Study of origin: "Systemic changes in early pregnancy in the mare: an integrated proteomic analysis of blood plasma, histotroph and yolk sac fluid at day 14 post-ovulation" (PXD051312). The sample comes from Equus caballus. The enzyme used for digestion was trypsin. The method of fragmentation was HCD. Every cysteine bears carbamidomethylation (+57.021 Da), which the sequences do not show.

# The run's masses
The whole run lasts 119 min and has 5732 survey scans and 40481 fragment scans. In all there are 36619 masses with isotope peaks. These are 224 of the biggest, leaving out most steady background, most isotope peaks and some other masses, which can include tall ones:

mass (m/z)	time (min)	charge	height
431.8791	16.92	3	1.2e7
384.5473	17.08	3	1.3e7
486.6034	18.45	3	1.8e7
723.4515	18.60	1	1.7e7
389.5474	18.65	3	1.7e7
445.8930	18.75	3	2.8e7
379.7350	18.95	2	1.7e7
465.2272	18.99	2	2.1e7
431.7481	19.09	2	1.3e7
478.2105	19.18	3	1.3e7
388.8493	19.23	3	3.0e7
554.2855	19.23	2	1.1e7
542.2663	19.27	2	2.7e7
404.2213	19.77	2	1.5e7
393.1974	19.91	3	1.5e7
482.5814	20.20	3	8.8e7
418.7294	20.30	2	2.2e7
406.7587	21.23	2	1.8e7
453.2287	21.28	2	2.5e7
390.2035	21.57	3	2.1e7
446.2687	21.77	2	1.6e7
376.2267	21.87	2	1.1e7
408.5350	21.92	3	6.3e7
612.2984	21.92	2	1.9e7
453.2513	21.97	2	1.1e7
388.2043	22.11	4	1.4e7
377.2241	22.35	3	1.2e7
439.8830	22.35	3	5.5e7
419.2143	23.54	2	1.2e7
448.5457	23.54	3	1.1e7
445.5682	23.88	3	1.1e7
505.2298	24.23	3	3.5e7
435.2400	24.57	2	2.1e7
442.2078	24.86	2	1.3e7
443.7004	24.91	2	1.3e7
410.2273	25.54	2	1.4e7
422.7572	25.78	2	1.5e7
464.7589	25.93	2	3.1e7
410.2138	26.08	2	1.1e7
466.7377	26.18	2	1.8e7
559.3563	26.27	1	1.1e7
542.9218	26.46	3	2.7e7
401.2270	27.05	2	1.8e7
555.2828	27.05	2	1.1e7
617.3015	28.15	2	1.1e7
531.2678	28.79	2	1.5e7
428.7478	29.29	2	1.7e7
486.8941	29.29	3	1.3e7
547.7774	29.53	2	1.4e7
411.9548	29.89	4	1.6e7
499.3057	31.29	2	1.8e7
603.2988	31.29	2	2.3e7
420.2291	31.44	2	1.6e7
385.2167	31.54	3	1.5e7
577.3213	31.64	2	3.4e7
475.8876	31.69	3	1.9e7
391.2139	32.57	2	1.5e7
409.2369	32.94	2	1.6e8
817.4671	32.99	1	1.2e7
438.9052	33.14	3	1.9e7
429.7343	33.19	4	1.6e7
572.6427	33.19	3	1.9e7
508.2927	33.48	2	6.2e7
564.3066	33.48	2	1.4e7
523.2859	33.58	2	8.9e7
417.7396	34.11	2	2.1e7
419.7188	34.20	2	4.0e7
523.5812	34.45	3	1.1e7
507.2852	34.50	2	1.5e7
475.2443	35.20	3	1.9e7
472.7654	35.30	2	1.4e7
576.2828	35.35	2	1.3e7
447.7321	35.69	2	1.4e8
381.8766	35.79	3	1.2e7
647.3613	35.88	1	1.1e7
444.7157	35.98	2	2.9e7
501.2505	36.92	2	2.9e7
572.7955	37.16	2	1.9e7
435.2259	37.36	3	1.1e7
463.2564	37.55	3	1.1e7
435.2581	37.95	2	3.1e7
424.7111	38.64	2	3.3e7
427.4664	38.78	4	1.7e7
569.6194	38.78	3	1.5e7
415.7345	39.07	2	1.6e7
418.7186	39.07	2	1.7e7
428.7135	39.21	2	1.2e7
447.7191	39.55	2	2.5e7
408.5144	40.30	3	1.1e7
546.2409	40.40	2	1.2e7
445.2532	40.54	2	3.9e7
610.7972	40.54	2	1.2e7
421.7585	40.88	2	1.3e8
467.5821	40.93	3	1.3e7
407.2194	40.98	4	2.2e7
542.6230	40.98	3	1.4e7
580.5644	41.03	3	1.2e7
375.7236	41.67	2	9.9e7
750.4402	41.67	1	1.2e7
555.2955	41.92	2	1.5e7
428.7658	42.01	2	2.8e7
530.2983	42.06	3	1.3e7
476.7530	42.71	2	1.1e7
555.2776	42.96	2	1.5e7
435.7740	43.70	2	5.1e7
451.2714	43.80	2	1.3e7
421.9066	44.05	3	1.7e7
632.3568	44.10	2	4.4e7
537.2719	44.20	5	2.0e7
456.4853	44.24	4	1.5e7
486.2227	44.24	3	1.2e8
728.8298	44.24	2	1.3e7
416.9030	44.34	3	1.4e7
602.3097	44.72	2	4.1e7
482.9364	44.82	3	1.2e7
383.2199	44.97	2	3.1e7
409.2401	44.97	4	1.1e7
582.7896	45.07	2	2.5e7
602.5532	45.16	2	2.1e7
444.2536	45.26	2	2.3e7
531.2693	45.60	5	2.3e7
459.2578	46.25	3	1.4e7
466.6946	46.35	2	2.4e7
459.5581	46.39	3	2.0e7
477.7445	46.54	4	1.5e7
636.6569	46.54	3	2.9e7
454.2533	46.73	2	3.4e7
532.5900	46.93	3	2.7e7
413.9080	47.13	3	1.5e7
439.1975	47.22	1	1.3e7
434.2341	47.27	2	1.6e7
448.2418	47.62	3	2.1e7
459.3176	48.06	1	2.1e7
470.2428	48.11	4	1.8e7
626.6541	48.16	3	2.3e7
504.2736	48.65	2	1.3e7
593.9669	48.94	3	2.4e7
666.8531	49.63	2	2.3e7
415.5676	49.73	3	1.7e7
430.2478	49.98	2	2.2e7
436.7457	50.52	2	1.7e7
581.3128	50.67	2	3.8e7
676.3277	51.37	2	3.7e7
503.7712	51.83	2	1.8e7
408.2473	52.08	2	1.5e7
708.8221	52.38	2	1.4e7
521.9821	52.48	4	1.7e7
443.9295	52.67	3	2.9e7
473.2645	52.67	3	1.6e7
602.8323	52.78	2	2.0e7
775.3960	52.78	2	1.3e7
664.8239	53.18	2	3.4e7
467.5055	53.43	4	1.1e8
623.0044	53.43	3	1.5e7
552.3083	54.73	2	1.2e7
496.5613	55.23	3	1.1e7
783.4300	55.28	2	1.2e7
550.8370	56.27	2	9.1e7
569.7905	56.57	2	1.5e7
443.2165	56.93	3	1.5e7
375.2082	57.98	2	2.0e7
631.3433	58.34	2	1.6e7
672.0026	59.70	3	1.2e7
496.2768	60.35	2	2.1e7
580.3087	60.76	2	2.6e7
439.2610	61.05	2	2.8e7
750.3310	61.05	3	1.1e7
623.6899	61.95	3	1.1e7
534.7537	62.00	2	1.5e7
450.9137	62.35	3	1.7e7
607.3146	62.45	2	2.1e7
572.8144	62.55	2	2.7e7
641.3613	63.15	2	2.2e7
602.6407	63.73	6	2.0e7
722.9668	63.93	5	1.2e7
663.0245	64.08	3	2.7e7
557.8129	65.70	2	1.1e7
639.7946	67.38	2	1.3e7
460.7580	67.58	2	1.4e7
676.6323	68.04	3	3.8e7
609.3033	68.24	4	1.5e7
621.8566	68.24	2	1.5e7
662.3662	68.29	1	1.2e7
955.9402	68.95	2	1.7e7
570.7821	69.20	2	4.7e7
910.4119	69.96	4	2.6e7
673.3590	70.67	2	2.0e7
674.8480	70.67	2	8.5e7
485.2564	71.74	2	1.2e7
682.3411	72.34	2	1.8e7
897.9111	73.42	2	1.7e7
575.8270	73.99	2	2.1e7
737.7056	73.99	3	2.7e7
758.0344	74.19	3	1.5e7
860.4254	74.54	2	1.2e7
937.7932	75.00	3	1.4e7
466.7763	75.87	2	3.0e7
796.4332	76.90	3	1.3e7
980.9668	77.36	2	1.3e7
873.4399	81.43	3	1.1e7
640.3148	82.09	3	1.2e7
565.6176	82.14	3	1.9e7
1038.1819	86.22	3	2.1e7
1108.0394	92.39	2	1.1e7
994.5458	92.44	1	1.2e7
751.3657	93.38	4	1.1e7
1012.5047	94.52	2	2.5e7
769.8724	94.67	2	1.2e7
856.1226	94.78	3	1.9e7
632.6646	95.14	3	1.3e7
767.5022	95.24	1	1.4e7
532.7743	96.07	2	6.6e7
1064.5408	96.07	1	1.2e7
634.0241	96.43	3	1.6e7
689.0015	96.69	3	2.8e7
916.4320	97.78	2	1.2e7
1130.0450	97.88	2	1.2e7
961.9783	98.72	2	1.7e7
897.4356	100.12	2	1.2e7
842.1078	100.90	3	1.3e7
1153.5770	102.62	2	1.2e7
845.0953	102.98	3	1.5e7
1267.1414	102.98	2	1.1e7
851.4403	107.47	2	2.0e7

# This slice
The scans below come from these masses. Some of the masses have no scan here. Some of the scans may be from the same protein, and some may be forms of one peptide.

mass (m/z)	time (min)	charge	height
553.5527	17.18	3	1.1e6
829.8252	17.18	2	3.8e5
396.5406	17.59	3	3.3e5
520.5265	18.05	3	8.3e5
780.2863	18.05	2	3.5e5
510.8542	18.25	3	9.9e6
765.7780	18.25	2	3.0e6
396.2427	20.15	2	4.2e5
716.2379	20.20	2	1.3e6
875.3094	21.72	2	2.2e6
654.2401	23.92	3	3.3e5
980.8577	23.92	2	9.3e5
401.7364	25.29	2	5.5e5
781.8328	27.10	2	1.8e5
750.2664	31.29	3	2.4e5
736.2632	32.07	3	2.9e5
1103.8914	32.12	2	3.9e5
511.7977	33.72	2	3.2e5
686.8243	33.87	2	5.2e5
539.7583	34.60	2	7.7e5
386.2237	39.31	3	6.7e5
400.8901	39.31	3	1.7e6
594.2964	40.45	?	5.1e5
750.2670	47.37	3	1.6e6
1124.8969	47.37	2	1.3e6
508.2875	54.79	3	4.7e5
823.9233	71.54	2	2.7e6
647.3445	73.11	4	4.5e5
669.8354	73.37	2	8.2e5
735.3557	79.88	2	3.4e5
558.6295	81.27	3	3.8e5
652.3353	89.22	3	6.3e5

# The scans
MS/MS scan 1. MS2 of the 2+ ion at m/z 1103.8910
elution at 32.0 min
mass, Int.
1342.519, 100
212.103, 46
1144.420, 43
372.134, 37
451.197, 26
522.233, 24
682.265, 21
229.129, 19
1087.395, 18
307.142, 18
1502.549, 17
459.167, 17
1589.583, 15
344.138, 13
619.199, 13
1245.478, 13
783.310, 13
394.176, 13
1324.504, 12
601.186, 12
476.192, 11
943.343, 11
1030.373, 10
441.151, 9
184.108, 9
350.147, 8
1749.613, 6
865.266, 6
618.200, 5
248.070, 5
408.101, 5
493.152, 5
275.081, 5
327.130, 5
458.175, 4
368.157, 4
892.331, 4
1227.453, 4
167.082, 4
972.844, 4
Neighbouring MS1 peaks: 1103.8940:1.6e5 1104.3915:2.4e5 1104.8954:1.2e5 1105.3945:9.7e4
Match: MDPNCSCPTGGSCTCAGSCK
Match probability: 0.99
Source protein: Metallothionein-1A (P02800)
Annotated peaks:
184.11 int. PN-28
212.10 int. PN
248.07 int. CS
275.08 int. NC
307.14 y2
327.13 int. DPN
372.13 int. PNC
394.18 y3
408.10 int. CSC
451.20 y4
458.18 b4
459.17 int. PNCS
493.15 int. CTCA
522.23 y5
618.20 b5
619.20 int. PNCSC
682.27 y6
783.31 y7
865.27 b7
943.34 y8
1030.37 y9
1087.40 y10
1144.42 y11
1227.45 y12-18
1324.50 y13-18
1342.52 y13
1502.55 y14
1589.58 y15
1749.61 y16

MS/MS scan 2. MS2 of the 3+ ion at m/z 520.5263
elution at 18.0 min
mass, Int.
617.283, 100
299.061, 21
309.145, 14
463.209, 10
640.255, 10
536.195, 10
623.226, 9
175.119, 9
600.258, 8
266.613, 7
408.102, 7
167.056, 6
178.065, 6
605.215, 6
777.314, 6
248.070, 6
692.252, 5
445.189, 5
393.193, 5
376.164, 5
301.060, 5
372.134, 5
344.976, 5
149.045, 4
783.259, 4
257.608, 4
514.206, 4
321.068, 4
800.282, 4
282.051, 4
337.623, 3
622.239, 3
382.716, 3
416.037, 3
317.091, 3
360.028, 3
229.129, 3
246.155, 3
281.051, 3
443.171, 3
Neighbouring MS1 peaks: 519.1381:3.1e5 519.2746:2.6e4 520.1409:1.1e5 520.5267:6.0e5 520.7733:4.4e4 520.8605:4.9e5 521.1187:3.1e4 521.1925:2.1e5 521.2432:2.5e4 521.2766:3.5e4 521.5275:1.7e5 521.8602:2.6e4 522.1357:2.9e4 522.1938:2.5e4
Match: KSCCSCCPGGCAR
Match probability: 0.99
Source protein: Metallothionein-1A (P02800)
Annotated peaks:
175.12 y1
229.13 y2-17
246.16 y2
248.07 int. SC
309.15 y6^2
321.07 int. CC
372.13 int. CPGG
376.16 b3
408.10 int. SCC
443.17 int. PGGCA
463.21 y4
536.20 b4
600.26 y6-17
605.22 b5-18
617.28 y6
623.23 b5
777.31 y7
783.26 b6

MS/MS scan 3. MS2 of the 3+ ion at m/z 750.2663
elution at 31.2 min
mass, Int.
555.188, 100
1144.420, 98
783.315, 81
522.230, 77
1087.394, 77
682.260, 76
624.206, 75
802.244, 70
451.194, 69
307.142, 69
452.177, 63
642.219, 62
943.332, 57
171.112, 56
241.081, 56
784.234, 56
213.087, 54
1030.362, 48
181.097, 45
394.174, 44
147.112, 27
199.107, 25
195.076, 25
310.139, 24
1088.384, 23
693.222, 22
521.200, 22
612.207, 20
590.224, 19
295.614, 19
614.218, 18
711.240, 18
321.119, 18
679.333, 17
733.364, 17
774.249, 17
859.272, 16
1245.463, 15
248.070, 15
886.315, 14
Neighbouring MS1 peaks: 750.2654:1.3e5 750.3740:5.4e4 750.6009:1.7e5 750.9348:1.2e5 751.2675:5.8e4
Compared with scan 1, this peptide measures about 42.01 Da heavier. The peaks in common include scan 1's y4, y5, y6, y7, y8, y9, y10 and y11.
Match: [Acetyl]-MDPNCSCPTGGSCTCAGSCK
Match probability: 0.99
Source protein: Metallothionein-1A (P02800)
Annotated peaks:
147.11 y1
171.11 int. PT-28
181.10 int. PT-18
199.11 int. PT
213.09 int. DP
248.07 int. CS
307.14 y2
394.17 y3
451.19 y4
522.23 y5
682.26 y6
783.32 y7
943.33 y8
1030.36 y9
1087.39 y10
1144.42 y11
1245.46 y12

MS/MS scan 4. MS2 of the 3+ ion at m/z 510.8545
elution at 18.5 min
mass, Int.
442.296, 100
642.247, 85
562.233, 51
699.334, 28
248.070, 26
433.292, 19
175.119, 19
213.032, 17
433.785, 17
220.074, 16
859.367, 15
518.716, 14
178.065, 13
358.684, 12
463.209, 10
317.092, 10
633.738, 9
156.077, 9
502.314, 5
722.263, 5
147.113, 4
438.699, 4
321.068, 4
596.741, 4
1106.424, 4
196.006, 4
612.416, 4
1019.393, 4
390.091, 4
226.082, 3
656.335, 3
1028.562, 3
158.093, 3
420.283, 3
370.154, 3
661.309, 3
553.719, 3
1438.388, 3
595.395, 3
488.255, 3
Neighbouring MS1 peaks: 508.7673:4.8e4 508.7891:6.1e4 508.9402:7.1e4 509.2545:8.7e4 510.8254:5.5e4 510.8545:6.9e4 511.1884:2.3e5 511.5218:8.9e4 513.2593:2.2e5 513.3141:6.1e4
Match: SCCSCCPRGCAR
Match probability: 0.99
Source protein: a variant or close relative of Metallothionein-1A (P02800)
Annotated peaks:
158.09 y1-17
175.12 y1
220.07 a2
248.07 b2
321.07 int. CC
358.68 y6^2
390.09 b3-18
438.70 y7^2
463.21 y4
518.72 y8^2
553.72 y9-17^2
562.23 y9^2
633.74 y10-17^2
642.25 y10^2
699.33 y6-17
722.26 y11^2
859.37 y7-17
1019.39 y8-17
1106.42 y9-17

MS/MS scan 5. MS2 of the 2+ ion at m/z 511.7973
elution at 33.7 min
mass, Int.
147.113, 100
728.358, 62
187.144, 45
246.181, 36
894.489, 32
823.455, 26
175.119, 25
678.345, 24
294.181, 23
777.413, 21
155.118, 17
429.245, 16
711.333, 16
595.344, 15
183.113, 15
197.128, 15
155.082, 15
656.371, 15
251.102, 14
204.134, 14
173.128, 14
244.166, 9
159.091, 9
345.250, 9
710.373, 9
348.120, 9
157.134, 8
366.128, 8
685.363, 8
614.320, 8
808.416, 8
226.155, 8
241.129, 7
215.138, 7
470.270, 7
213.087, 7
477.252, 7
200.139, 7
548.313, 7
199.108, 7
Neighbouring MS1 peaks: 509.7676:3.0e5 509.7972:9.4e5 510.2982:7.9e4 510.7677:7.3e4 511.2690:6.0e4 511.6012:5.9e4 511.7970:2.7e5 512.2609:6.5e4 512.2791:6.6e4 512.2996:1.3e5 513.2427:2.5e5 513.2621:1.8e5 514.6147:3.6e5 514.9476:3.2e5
Match: KALDSYVVK
Match probability: 0.99
Source protein: ATP-dependent RNA helicase (DDX1, A0A5F5PUY6)
Annotated peaks:
147.11 y1
183.11 b2-17
200.14 b2
246.18 y2
251.10 int. SY
345.25 y3
348.12 int. DSY-18
366.13 int. DSY
595.34 y5
678.35 b6
710.37 y6
777.41 b7
823.46 y7
894.49 y8

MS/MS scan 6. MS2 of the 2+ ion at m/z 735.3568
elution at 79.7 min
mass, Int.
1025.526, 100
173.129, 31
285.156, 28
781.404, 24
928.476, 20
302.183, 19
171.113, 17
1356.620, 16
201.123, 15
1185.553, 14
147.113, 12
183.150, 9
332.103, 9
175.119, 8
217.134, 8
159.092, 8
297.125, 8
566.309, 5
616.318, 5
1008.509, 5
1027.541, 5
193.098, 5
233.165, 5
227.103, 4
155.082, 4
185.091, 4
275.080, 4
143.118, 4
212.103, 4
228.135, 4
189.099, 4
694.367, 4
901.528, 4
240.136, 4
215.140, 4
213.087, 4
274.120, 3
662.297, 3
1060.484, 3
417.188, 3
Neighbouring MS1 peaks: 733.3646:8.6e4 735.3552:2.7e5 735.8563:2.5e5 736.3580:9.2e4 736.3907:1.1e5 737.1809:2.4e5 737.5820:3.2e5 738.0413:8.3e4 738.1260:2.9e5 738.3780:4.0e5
Match: IGNCPFSQRLFM
Match probability: 0.99
Source protein: Chloride intracellular channel protein 1 (CLIC1, F6ZHQ5)
Annotated peaks:
143.12 a2
171.11 b2
275.08 int. NC
285.16 b3
297.13 y2
332.10 int. GNC
566.31 y4
616.32 int. PFSQR
694.37 y5
781.40 y6
928.48 y7
1008.51 y8-17
1025.53 y8
1060.48 b9
1185.55 y9
1356.62 y11

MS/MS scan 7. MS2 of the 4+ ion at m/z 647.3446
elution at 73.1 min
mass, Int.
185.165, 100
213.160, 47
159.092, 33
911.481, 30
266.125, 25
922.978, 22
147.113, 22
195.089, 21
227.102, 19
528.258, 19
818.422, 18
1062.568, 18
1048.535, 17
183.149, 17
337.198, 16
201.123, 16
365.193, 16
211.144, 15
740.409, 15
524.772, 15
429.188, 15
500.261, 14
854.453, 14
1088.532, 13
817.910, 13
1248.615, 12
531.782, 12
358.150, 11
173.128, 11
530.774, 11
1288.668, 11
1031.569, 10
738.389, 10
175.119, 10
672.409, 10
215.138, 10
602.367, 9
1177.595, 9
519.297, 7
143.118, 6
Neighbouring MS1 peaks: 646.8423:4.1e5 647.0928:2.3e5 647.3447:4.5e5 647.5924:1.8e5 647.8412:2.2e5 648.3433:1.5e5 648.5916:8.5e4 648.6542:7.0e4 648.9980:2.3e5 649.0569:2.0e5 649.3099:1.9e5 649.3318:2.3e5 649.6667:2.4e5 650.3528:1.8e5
Match: no peptide assigned

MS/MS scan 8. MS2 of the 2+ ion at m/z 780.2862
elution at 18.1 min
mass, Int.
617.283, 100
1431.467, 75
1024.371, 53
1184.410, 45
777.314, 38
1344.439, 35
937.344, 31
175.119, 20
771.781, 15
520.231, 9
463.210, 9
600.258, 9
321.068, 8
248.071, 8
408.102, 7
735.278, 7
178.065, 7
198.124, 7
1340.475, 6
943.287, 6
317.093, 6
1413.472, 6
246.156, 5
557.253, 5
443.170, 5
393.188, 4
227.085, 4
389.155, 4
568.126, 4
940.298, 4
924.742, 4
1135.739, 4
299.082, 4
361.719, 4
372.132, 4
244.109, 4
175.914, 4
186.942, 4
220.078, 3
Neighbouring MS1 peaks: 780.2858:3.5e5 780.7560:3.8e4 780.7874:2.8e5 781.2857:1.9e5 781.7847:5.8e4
The same neutral mass as scan 2, in a different charge state and at about the same time. Shared peaks include scan 2's y1, y2, y4, y6 and y7.
Match: KSCCSCCPGGCAR
Match probability: 0.99
Source protein: Metallothionein-1A (P02800)
Annotated peaks:
175.12 y1
198.12 b2-18
246.16 y2
248.07 int. SC
321.07 int. CC
372.13 int. CPGG
408.10 int. SCC
443.17 int. PGGCA
463.21 y4
520.23 y5
600.26 y6-17
617.28 y6
777.31 y7
937.34 y8
943.29 b7
1024.37 y9
1184.41 y10
1344.44 y11
1413.47 y12-18
1431.47 y12

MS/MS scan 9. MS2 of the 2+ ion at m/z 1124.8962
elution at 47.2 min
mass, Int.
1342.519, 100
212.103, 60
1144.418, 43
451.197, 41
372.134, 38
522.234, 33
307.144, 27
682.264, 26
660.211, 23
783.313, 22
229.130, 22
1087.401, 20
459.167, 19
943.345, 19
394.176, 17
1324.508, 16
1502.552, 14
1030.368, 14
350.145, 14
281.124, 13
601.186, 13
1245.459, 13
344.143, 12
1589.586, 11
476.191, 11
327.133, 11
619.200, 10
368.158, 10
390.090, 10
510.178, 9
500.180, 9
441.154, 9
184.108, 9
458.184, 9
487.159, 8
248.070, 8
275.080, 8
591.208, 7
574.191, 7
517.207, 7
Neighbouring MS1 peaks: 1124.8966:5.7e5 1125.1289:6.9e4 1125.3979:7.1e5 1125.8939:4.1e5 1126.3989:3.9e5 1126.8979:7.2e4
Same neutral mass as scan 3, at another charge, but 16 min later. The peaks in common include that scan's y5, y6, y7, y8, y9, y10, y11 and y12.
Match: [Acetyl]-MDPNCSCPTGGSCTCAGSCK
Match probability: 0.99
Source protein: Metallothionein-1A (P02800)
Annotated peaks:
184.11 int. PN-28
212.10 int. PN
248.07 int. CS
275.08 int. NC
307.14 y2
327.13 int. DPN
372.13 int. PNC
394.18 y3
451.20 y4
459.17 int. PNCS
487.16 int. DPNC
500.18 b4
522.23 y5
619.20 int. PNCSC
660.21 b5
682.26 y6
783.31 y7
943.35 y8
1030.37 y9
1087.40 y10
1144.42 y11
1245.46 y12
1324.51 y13-18
1342.52 y13
1502.55 y14
1589.59 y15

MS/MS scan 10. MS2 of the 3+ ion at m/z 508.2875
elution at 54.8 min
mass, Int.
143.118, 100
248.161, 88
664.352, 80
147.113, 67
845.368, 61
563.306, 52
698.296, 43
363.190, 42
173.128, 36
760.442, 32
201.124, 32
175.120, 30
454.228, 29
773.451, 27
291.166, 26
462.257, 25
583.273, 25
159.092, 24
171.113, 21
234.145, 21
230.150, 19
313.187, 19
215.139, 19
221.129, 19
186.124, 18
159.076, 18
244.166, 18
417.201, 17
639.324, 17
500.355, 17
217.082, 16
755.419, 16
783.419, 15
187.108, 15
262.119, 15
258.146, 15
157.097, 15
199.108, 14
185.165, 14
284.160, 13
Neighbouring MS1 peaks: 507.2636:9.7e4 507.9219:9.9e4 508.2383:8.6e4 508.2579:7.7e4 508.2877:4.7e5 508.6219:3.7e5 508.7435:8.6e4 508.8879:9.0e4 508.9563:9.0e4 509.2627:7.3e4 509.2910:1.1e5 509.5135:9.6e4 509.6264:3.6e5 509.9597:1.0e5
Match: LKGVTFNVTTVDTK
Match probability: 0.99
Source protein: Chloride intracellular channel protein 1 (CLIC1, F6ZHQ5)
Annotated peaks:
147.11 y1
230.15 y2-18
248.16 y2
258.15 int. GVT
363.19 y3
417.20 int. TTVD
462.26 y4
563.31 y5
664.35 y6
760.44 b7

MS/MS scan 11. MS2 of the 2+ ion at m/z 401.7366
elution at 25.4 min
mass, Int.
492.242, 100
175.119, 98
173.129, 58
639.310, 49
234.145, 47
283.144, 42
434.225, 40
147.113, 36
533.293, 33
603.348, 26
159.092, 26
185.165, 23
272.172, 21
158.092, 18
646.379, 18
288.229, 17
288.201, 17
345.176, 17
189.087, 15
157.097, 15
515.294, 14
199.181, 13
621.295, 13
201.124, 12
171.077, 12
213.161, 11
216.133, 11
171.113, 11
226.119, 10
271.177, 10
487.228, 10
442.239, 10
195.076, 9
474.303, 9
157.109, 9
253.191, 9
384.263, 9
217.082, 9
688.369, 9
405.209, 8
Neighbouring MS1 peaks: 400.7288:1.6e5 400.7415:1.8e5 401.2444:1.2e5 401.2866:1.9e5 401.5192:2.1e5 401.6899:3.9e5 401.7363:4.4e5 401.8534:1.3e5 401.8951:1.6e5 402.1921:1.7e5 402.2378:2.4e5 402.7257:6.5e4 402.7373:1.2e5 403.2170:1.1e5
Match: GVIVAESK
Match probability: 0.99
Source protein: Trifunctional purine biosynthetic protein adenosine-3 (GART, F6UW37)
Annotated peaks:
147.11 y1
157.10 b2
216.13 y2-18
234.15 y2
345.18 y3-18
434.23 y4
533.29 y5
646.38 y6

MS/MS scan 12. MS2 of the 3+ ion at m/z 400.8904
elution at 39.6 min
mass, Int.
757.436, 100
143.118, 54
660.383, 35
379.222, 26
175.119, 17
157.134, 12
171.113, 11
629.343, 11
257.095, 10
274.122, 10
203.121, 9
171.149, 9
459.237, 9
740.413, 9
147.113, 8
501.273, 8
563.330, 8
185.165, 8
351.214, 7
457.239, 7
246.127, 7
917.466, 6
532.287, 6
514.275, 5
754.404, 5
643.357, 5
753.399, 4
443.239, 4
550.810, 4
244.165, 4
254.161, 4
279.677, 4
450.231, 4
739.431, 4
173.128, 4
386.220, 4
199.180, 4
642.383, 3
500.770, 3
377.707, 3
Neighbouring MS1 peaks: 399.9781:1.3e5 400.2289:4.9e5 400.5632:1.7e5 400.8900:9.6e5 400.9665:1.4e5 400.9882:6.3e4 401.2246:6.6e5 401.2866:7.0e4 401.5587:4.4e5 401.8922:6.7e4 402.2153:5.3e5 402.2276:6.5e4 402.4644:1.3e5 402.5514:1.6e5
Match: AVLCPPRYPK
Match probability: 0.99
Source protein: Chloride intracellular channel protein 1 (CLIC1, F6ZHQ5)
Annotated peaks:
143.12 a2
147.11 y1
171.11 b2
244.17 y2
246.13 int. LC-28
254.16 int. PR
274.12 int. LC
351.21 int. PPR
379.22 y6^2
459.24 y7^2
514.28 int. PPRY
563.33 y4
643.36 y5-17
660.38 y5
740.41 y6-17
757.44 y6
917.47 y7

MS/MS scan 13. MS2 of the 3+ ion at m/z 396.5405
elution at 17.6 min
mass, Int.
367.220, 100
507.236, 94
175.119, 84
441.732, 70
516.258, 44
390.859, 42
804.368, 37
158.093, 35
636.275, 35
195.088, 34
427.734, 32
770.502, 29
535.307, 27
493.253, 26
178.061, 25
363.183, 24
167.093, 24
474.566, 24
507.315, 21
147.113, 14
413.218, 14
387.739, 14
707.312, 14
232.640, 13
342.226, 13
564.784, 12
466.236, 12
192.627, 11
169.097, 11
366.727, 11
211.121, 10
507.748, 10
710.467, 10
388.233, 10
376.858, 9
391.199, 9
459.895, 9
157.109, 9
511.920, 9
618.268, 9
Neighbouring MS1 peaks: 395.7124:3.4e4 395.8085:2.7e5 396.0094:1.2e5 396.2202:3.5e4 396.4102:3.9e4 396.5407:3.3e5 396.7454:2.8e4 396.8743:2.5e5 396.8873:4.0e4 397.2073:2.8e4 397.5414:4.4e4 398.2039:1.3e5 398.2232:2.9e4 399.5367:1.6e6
Match: RARPAEGSGMR
Match probability: 0.99
Source protein: Deoxyuridine 5'-triphosphate nucleotidohydrolase (DUT, A0A5F5PNP9)
Annotated peaks:
157.11 y1-18
158.09 y1-17
169.10 int. PA
175.12 y1
192.63 b3^2
211.12 b2-17
232.64 b4-17^2
363.18 y3
367.22 b3-17
390.86 p-17^3
413.22 b8^2
441.73 b9^2
507.24 y5
507.75 y10-17^2
516.26 y10^2
535.31 b5-17
618.27 y6-18
636.28 y6
707.31 y7
804.37 y8

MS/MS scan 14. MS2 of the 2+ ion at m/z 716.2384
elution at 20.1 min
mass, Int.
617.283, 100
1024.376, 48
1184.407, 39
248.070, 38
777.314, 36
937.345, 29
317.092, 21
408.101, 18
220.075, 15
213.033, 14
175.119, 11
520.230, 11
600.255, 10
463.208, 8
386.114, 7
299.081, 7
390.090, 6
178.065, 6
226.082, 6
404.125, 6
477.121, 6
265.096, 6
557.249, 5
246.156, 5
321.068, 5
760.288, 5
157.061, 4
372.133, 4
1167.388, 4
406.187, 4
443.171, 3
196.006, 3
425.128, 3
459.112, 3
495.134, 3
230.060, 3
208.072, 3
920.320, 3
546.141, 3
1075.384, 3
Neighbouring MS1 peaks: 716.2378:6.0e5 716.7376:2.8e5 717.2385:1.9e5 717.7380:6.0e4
Against scan 2, the neutral mass is about 128.09 Da lighter. Shared peaks include that scan's y1, y2, y4, y6 and y7. Moved by the same mass: that scan's b3 to 248.07 (b2 here), b4 to 408.10 (b3 here), b5 to 495.13 (b4 here).
Match: SCCSCCPGGCAR
Match probability: 0.99
Source protein: Metallothionein-1A (P02800)
Annotated peaks:
175.12 y1
220.08 a2
230.06 b2-18
246.16 y2
248.07 b2
321.07 int. CC
372.13 int. CPGG
390.09 b3-18
406.19 y3
408.10 b3
443.17 int. PGGCA
463.21 y4
477.12 b4-18
495.13 b4
520.23 y5
600.26 y6-17
617.28 y6
760.29 y7-17
777.31 y7
920.32 y8-17
937.35 y8
1024.38 y9
1167.39 y10-17
1184.41 y10

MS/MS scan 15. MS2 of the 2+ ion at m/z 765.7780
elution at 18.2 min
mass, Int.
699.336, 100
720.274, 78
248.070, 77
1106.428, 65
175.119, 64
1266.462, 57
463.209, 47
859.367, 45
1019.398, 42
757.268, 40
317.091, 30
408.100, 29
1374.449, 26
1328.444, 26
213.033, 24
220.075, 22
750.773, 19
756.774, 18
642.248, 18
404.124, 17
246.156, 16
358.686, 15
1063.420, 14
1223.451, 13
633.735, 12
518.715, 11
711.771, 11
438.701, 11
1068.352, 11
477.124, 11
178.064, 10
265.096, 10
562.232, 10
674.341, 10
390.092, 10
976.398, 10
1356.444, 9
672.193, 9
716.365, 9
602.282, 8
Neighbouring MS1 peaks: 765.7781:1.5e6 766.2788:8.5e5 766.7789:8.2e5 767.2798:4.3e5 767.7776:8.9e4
The same neutral mass as scan 4, at another charge and at about the same time. Shared peaks include that scan's b2, y1, y4, y6^2, y7^2, y8^2, y9^2 and y10^2.
Match: SCCSCCPRGCAR
Match probability: 0.99
Source protein: a variant or close relative of Metallothionein-1A (P02800)
Annotated peaks:
175.12 y1
220.08 a2
246.16 y2
248.07 b2
358.69 y6^2
390.09 b3-18
408.10 b3
438.70 y7^2
463.21 y4
477.12 b4-18
518.72 y8^2
562.23 y9^2
602.28 y5-17
633.74 y10-17^2
642.25 y10^2
699.34 y6-17
716.37 y6
756.77 p-18^2
757.27 p-17^2
859.37 y7-17
1019.40 y8-17
1068.35 b8
1106.43 y9-17
1266.46 y10-17
1328.44 a11
1356.44 b11

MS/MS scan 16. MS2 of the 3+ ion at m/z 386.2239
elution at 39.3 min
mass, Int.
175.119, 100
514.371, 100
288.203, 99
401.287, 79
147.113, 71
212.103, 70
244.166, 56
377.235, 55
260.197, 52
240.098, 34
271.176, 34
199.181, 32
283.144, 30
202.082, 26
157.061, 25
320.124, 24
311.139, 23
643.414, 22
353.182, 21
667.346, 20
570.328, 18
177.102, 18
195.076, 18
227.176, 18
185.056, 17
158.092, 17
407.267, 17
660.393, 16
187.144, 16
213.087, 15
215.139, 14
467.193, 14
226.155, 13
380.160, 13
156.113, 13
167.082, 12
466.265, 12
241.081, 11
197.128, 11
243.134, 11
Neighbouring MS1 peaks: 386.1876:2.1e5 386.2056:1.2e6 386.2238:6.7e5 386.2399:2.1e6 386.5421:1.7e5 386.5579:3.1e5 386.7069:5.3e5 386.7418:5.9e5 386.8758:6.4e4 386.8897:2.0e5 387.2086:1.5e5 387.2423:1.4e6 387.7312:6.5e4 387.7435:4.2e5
Match: VKGDVDVSLPK
Match probability: 0.40
Source protein: AHNAK nucleoprotein (AHNAK, A0A3Q2HJF2), if the peptide is right
Annotated peaks:
147.11 y1
226.16 y2-18
244.17 y2

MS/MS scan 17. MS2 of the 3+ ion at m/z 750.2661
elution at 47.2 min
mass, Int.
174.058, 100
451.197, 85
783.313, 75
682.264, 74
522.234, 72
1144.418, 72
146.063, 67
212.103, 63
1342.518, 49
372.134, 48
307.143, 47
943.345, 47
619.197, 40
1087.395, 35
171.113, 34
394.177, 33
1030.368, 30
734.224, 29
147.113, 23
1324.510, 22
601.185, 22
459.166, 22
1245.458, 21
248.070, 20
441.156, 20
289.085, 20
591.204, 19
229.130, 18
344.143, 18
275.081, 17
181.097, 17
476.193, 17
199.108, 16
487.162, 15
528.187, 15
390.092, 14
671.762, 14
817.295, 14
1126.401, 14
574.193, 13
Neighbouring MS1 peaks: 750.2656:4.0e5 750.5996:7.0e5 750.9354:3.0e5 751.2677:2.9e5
The same precursor as scan 3, but 16 min later. Shared peaks include that scan's y5, y6, y7, y8, y9, y10, y11 and y12.
Match: [Acetyl]-MDPNCSCPTGGSCTCAGSCK
Match probability: 0.99
Source protein: Metallothionein-1A (P02800)
Annotated peaks:
146.06 a1
147.11 y1
171.11 int. PT-28
174.06 b1
181.10 int. PT-18
199.11 int. PT
212.10 int. PN
248.07 int. CS
275.08 int. NC
289.09 b2
307.14 y2
372.13 int. PNC
394.18 y3
451.20 y4
459.17 int. PNCS
487.16 int. DPNC
522.23 y5
619.20 int. PNCSC
671.76 y13^2
682.26 y6
783.31 y7
943.35 y8
1030.37 y9
1087.40 y10
1126.40 y11-18
1144.42 y11
1245.46 y12
1324.51 y13-18
1342.52 y13

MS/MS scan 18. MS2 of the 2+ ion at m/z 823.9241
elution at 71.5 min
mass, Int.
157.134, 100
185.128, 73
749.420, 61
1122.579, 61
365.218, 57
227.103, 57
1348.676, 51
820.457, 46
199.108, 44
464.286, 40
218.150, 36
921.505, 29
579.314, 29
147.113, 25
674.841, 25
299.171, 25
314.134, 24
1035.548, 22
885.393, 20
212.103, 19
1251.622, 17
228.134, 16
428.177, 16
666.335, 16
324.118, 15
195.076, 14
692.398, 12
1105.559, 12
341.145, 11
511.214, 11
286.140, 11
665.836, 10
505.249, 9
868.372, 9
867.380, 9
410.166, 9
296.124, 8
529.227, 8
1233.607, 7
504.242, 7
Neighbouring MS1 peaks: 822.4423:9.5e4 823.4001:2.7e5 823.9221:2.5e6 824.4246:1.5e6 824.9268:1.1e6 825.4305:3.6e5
Match: ALNPESNTAGLDVFAK
Match probability: 0.99
Source protein: Chloride intracellular channel protein 1 (CLIC1, F6ZHQ5)
Annotated peaks:
147.11 y1
157.13 a2
185.13 b2
199.11 int. PE-28
212.10 int. NP
218.15 y2
227.10 int. PE
228.13 int. LN
286.14 int. GLD
296.12 int. PES-18
299.17 b3
314.13 int. PES
341.15 int. NPE
365.22 y3
428.18 int. NPES
464.29 y4
529.23 int. PESNT
579.31 y5
665.84 y13-18^2
674.84 y13^2
692.40 y6
749.42 y7
820.46 y8
921.51 y9
1035.55 y10
1105.56 y11-17
1122.58 y11
1233.61 y12-18
1251.62 y12
1348.68 y13

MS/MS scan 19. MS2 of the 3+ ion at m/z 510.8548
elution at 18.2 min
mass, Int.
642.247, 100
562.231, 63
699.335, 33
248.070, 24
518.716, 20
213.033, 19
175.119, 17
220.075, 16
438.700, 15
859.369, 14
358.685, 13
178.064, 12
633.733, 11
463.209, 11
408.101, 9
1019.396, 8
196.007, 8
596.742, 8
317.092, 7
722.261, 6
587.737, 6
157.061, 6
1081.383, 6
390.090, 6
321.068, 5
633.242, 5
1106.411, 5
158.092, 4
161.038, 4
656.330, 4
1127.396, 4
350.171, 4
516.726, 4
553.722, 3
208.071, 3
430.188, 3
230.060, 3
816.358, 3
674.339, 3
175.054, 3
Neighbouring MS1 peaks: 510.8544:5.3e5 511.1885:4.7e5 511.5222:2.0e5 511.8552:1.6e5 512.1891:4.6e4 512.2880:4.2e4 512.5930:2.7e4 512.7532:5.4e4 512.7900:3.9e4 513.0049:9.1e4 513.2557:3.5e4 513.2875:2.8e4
Same precursor as scan 4 and at about the same time. Shared peaks include that scan's y1, y4, y6^2, y7^2, y8^2, y9^2, y10^2 and y11^2.
Match: SCCSCCPRGCAR
Match probability: 0.99
Source protein: a variant or close relative of Metallothionein-1A (P02800)
Annotated peaks:
158.09 y1-17
175.12 y1
220.08 a2
230.06 b2-18
248.07 b2
321.07 int. CC
350.17 y6-17^2
358.69 y6^2
390.09 b3-18
408.10 b3
430.19 y7-17^2
438.70 y7^2
463.21 y4
518.72 y8^2
553.72 y9-17^2
562.23 y9^2
633.24 y10-18^2
633.73 y10-17^2
642.25 y10^2
699.34 y6-17
722.26 y11^2
859.37 y7-17
1019.40 y8-17

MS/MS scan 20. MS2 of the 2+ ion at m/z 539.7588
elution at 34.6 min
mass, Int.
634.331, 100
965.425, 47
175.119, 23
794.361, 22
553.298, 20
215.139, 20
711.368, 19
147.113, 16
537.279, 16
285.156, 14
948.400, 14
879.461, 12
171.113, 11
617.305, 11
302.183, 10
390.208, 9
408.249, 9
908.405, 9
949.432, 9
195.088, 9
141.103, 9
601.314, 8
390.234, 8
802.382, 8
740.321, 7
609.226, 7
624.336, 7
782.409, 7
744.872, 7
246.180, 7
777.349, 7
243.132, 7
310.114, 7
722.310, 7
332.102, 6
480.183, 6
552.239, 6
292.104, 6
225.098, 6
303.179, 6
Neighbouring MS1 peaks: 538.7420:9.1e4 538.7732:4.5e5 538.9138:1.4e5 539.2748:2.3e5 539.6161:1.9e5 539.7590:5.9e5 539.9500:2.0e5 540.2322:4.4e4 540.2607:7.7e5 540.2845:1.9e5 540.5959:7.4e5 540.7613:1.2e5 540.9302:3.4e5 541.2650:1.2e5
Relative to scan 6, this peptide measures about 391.20 Da lighter. Shared peaks include that scan's b2 and b3. Moved by the same mass: scan 6's y4 to 175.12 (y1 here), y5 to 303.18 (y2 here), y6 to 390.21 (y3 here), y7 to 537.28 (y4 here), y8 to 634.33 (y5 here).
Match: IGNCPFSQR
Match probability: 0.99
Source protein: Chloride intracellular channel protein 1 (CLIC1, F6ZHQ5)
Annotated peaks:
171.11 b2
175.12 y1
285.16 b3
303.18 y2
332.10 int. GNC
390.21 y3
537.28 y4
617.31 y5-17
634.33 y5
794.36 y6
908.41 y7
948.40 y8-17
965.43 y8

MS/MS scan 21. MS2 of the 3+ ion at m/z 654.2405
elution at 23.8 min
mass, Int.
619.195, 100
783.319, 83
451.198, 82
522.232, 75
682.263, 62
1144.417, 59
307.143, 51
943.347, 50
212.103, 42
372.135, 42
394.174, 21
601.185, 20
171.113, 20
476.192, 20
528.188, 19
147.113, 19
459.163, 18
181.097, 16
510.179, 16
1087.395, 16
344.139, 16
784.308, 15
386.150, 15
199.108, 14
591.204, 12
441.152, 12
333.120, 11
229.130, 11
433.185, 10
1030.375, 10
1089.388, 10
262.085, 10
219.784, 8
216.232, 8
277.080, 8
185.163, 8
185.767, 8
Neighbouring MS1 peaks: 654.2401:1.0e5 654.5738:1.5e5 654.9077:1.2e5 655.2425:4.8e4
Compared with scan 1, the neutral mass is about 246.07 Da lighter. Shared peaks include scan 1's y4, y5, y6, y7, y8, y9, y10 and y11. Moved by the same mass: that scan's b4 to 212.10 (b2 here), b5 to 372.14 (b3 here), b7 to 619.20 (b5 here).
Match: PNCSCPTGGSCTCAGSCK
Match probability: 0.99
Source protein: Metallothionein-1A (P02800)
Annotated peaks:
147.11 y1
171.11 int. PT-28
181.10 int. PT-18
199.11 int. PT
212.10 b2
262.09 int. CT
307.14 y2
333.12 y6-17^2
344.14 a3
372.14 b3
394.17 y3
433.19 y4-18
441.15 b4-18
451.20 y4
459.16 b4
522.23 y5
591.20 a5
601.19 b5-18
619.20 b5
682.26 y6
783.32 y7
943.35 y8
1030.38 y9
1087.40 y10
1144.42 y11

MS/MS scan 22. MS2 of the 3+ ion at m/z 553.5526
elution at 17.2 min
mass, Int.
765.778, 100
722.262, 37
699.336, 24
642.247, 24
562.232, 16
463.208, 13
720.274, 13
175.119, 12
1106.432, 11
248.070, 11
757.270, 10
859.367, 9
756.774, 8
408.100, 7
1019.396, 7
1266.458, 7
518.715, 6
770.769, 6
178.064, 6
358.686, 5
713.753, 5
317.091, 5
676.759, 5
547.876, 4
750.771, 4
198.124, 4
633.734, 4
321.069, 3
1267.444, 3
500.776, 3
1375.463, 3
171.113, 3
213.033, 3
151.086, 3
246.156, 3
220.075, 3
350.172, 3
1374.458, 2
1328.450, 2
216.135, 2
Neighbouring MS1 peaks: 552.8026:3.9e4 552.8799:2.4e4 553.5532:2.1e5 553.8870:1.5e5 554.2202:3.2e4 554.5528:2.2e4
Relative to scan 19, the neutral mass is about 128.09 Da heavier. The peaks in common include scan 19's y1, y4, y6^2, y8^2, y9^2, y10^2 and y11^2.
Match: KSCCSCCPRGCAR
Match probability: 0.99
Source protein: a variant or close relative of Metallothionein-1A (P02800)
Annotated peaks:
175.12 y1
198.12 b2-18
216.14 b2
220.08 int. SC-28
246.16 y2
248.07 int. SC
321.07 int. CC
350.17 y6-17^2
358.69 y6^2
408.10 int. SCC
463.21 y4
518.72 y8^2
547.88 p-17^3
562.23 y9^2
633.73 y10-17^2
642.25 y10^2
699.34 y6-17
713.75 y11-17^2
722.26 y11^2
756.77 y12-18^2
757.27 y12-17^2
765.78 y12^2
859.37 y7-17
1019.40 y8-17
1106.43 y9-17
1266.46 y10-17

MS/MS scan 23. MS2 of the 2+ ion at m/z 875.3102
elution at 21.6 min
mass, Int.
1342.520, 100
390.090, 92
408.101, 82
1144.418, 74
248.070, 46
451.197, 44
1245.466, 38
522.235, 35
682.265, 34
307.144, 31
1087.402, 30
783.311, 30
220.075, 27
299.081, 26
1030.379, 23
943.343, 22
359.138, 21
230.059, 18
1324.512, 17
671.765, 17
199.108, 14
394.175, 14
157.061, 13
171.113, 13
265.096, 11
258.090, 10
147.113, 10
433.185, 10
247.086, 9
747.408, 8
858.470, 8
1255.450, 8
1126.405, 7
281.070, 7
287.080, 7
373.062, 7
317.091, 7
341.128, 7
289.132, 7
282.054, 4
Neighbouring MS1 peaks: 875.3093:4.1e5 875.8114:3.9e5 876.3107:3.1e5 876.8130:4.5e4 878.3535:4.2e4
Relative to scan 21, this peptide measures about 211.09 Da lighter. Shared peaks include scan 21's y4, y5, y6, y7, y8, y9, y10 and y11. Shifted by that mass: scan 21's b4 to 248.07 (b2 here), b5 to 408.10 (b3 here).
Match: CSCPTGGSCTCAGSCK
Match probability: 0.99
Source protein: Metallothionein-1A (P02800)
Annotated peaks:
147.11 y1
171.11 int. PT-28
199.11 int. PT
220.08 a2
230.06 b2-18
248.07 b2
258.09 int. CP
289.13 y2-18
307.14 y2
341.13 int. CPT-18
359.14 int. CPT
390.09 b3-18
394.18 y3
408.10 b3
433.19 y4-18
451.20 y4
522.24 y5
671.77 y13^2
682.27 y6
783.31 y7
943.34 y8
1030.38 y9
1087.40 y10
1126.41 y11-18
1144.42 y11
1245.47 y12
1324.51 y13-18
1342.52 y13

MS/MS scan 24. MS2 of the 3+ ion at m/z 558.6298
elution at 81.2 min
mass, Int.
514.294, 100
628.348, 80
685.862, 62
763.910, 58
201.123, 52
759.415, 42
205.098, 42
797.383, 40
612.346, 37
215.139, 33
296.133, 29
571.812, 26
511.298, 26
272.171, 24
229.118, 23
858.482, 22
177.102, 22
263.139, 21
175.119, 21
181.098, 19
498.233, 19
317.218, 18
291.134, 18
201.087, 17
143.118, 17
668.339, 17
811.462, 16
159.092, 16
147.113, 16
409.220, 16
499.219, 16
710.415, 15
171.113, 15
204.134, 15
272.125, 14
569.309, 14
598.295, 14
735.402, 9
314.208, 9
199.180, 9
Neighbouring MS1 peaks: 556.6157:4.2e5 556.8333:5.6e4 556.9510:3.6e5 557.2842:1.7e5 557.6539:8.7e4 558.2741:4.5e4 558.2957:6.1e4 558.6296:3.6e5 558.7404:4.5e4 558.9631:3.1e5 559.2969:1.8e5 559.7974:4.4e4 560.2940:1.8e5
Match: FGVDLDAQTWRIPR
Match probability: 0.99
Source protein: Trifunctional purine biosynthetic protein adenosine-3 (GART, F6UW37)
Annotated peaks:
159.09 Imm-W
175.12 y1
177.10 a2
201.12 int. DL-28
205.10 b2
229.12 int. DL
272.13 int. GVD
272.17 y2
514.29 y8^2
571.81 y9^2
628.35 y10^2
685.86 y11^2
710.42 y5-17
735.40 y12^2
763.91 y13^2
811.46 y6-17

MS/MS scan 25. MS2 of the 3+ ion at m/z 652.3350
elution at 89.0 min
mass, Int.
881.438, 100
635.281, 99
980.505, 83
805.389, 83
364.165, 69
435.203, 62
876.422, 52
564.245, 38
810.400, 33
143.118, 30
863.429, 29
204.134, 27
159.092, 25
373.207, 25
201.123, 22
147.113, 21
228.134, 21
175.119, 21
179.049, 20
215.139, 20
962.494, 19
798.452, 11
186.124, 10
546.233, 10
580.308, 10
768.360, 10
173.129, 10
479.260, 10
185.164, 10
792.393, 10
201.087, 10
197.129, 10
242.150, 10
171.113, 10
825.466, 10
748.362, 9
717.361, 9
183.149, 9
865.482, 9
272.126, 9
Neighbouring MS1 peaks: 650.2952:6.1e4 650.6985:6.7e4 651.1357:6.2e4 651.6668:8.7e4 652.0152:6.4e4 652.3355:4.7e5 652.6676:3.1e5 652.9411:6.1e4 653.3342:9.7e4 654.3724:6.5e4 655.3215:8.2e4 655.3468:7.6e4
Match: LDLHTTEAVVAGIAEACGK
Match probability: 0.99
Source protein: Trifunctional purine biosynthetic protein adenosine-3 (GART, F6UW37)
Annotated peaks:
143.12 int. AV-28
147.11 y1
171.11 int. AV
186.12 y2-18
201.09 int. EA
201.12 a2
204.13 y2
228.13 int. VAG
242.15 int. AGI
272.13 int. AEA
364.17 y3
435.20 y4
479.26 b4
546.23 y5-18
564.25 y5
580.31 b5
635.28 y6
748.36 y7
792.39 b7-18
805.39 y8
810.40 b7
863.43 b8-18
876.42 y9
881.44 b8
962.49 b9-18
980.51 b9

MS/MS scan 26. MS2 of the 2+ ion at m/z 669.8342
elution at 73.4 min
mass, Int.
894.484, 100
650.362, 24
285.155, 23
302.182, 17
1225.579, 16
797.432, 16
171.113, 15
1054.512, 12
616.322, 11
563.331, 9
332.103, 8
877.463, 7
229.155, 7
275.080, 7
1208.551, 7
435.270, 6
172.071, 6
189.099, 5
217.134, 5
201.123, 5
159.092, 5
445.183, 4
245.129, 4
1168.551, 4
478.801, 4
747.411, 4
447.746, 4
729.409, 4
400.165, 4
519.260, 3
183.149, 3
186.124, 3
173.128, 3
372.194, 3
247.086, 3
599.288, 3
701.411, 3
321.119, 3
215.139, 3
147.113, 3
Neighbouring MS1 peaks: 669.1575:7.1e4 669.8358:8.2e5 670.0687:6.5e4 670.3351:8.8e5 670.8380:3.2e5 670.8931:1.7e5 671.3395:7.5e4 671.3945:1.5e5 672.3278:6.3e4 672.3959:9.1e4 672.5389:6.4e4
Compared with scan 6, this peptide measures about 131.05 Da lighter. Recurring here: that scan's b2 and b3. Moved by the same mass: scan 6's y4 to 435.27 (y3 here), y5 to 563.33 (y4 here), y6 to 650.36 (y5 here), y7 to 797.43 (y6 here), y8 to 894.48 (y7 here).
Match: IGNCPFSQRLF
Match probability: 0.99
Source protein: Chloride intracellular channel protein 1 (CLIC1, F6ZHQ5)
Annotated peaks:
171.11 b2
172.07 int. GN
217.13 int. PF-28
245.13 int. PF
247.09 int. NC-28
275.08 int. NC
285.16 b3
332.10 int. GNC
435.27 y3
445.18 b4
447.75 y7^2
563.33 y4
616.32 int. PFSQR
650.36 y5
729.41 int. PFSQRL
797.43 y6
877.46 y7-17
894.48 y7
1054.51 y8
1168.55 y9
1208.55 y10-17
1225.58 y10

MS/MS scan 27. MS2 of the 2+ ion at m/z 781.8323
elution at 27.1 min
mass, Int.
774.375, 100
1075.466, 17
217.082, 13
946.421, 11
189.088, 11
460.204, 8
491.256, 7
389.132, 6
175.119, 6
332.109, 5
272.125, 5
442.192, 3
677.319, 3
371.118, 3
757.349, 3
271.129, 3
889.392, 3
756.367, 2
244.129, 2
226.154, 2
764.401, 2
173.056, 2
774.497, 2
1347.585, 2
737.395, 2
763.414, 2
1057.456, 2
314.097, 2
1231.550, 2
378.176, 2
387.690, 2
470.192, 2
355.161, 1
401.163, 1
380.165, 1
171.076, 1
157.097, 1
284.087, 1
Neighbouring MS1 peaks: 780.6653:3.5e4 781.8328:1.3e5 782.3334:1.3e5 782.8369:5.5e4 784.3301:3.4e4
Match: SEDGVEGDPGETQSR
Match probability: 0.99
Source protein: AHNAK nucleoprotein (AHNAK, A0A3Q2HJF2)
Annotated peaks:
157.10 int. GV
173.06 int. DG
175.12 y1
189.09 a2
217.08 b2
272.13 int. DGV
314.10 b3-18
332.11 b3
371.12 b4-18
387.69 y7^2
389.13 b4
401.16 int. EDGV
470.19 b5-18
491.26 y4
677.32 y6
756.37 y7-18
757.35 y7-17
774.38 y7
889.39 y8
946.42 y9
1057.46 y10-18
1075.47 y10
1231.55 y12

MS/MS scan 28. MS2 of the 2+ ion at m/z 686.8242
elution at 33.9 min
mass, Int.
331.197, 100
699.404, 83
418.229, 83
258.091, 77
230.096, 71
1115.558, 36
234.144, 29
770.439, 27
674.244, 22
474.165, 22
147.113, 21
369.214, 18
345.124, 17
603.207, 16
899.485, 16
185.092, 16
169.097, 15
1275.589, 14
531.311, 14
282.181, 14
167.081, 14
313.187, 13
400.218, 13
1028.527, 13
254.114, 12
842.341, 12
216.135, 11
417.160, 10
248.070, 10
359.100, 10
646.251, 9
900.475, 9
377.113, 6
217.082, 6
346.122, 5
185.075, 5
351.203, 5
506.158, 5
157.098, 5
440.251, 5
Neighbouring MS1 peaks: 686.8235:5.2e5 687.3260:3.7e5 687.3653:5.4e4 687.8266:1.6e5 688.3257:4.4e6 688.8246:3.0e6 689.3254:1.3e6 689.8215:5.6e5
Match: PCSEEAPAISPSK
Match probability: 0.99
Source protein: Deoxyuridine 5'-triphosphate nucleotidohydrolase (DUT, A0A5F5PNP9)
Annotated peaks:
147.11 y1
157.10 int. SP-28
167.08 int. SP-18
169.10 int. AP
185.09 int. SP
216.14 y2-18
217.08 int. SE
230.10 a2
234.14 y2
248.07 int. CS
258.09 b2
282.18 int. PAI
313.19 y3-18
331.20 y3
345.12 b3
346.12 int. SEE
359.10 int. CSE-18
369.21 int. PAIS
377.11 int. CSE
400.22 y4-18
417.16 int. SEEA
418.23 y4
474.17 b4
506.16 int. CSEE
531.31 y5
603.21 b5
646.25 a6
674.24 b6
699.40 y7
770.44 y8
842.34 b8
899.49 y9
1028.53 y10
1115.56 y11
1275.59 y12

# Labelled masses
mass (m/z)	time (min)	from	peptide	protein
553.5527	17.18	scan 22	KSCCSCCPRGCAR	a variant or close relative of Metallothionein-1A (P02800)
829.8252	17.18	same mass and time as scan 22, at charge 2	KSCCSCCPRGCAR	a variant or close relative of Metallothionein-1A (P02800)
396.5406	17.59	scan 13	RARPAEGSGMR	DUT
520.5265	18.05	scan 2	KSCCSCCPGGCAR	Metallothionein-1A (P02800)
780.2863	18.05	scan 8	KSCCSCCPGGCAR	Metallothionein-1A (P02800)
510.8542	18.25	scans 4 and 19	SCCSCCPRGCAR	a variant or close relative of Metallothionein-1A (P02800)
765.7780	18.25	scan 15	SCCSCCPRGCAR	a variant or close relative of Metallothionein-1A (P02800)
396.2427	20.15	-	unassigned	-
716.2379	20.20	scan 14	SCCSCCPGGCAR	Metallothionein-1A (P02800)
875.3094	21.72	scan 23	CSCPTGGSCTCAGSCK	Metallothionein-1A (P02800)
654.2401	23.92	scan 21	PNCSCPTGGSCTCAGSCK	Metallothionein-1A (P02800)
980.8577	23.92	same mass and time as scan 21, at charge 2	PNCSCPTGGSCTCAGSCK	Metallothionein-1A (P02800)
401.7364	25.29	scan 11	GVIVAESK	GART
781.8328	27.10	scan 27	SEDGVEGDPGETQSR	AHNAK
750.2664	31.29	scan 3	[Acetyl]-MDPNCSCPTGGSCTCAGSCK	Metallothionein-1A (P02800)
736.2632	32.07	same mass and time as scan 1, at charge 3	MDPNCSCPTGGSCTCAGSCK	Metallothionein-1A (P02800)
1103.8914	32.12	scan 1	MDPNCSCPTGGSCTCAGSCK	Metallothionein-1A (P02800)
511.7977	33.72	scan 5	KALDSYVVK	DDX1
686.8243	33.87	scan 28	PCSEEAPAISPSK	DUT
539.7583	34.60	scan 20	IGNCPFSQR	CLIC1
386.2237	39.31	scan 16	VKGDVDVSLPK (only a guess)	AHNAK, if the peptide is right
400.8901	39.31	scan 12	AVLCPPRYPK	CLIC1
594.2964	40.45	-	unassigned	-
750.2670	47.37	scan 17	[Acetyl]-MDPNCSCPTGGSCTCAGSCK	Metallothionein-1A (P02800)
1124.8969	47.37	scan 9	[Acetyl]-MDPNCSCPTGGSCTCAGSCK	Metallothionein-1A (P02800)
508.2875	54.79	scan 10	LKGVTFNVTTVDTK	CLIC1
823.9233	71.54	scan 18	ALNPESNTAGLDVFAK	CLIC1
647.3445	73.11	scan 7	unassigned	-
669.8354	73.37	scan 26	IGNCPFSQRLF	CLIC1
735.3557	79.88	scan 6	IGNCPFSQRLFM	CLIC1
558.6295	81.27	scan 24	FGVDLDAQTWRIPR	GART
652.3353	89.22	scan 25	LDLHTTEAVVAGIAEACGK	GART

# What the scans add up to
- Scans 1, 2, 3, 4, 8, 9, 14, 15, 17, 19, 21, 22 and 23: 7 peptides of Metallothionein-1A (P02800) or of its close relatives.
- Scans 6, 10, 12, 18, 20 and 26: 6 peptides of Chloride intracellular channel protein 1 (CLIC1, F6ZHQ5). These scans cover residues 21-32, 36-49, 86-95 and 98-113 of its 253 residues.
- Scans 11, 24 and 25: 3 peptides of Trifunctional purine biosynthetic protein adenosine-3 (GART, F6UW37). These scans cover residues 157-164, 551-569 and 706-719 of its 1018 residues.
- Scans 13 and 28: 2 peptides of Deoxyuridine 5'-triphosphate nucleotidohydrolase (DUT, A0A5F5PNP9). These scans cover residues 2-25 of its 159 residues.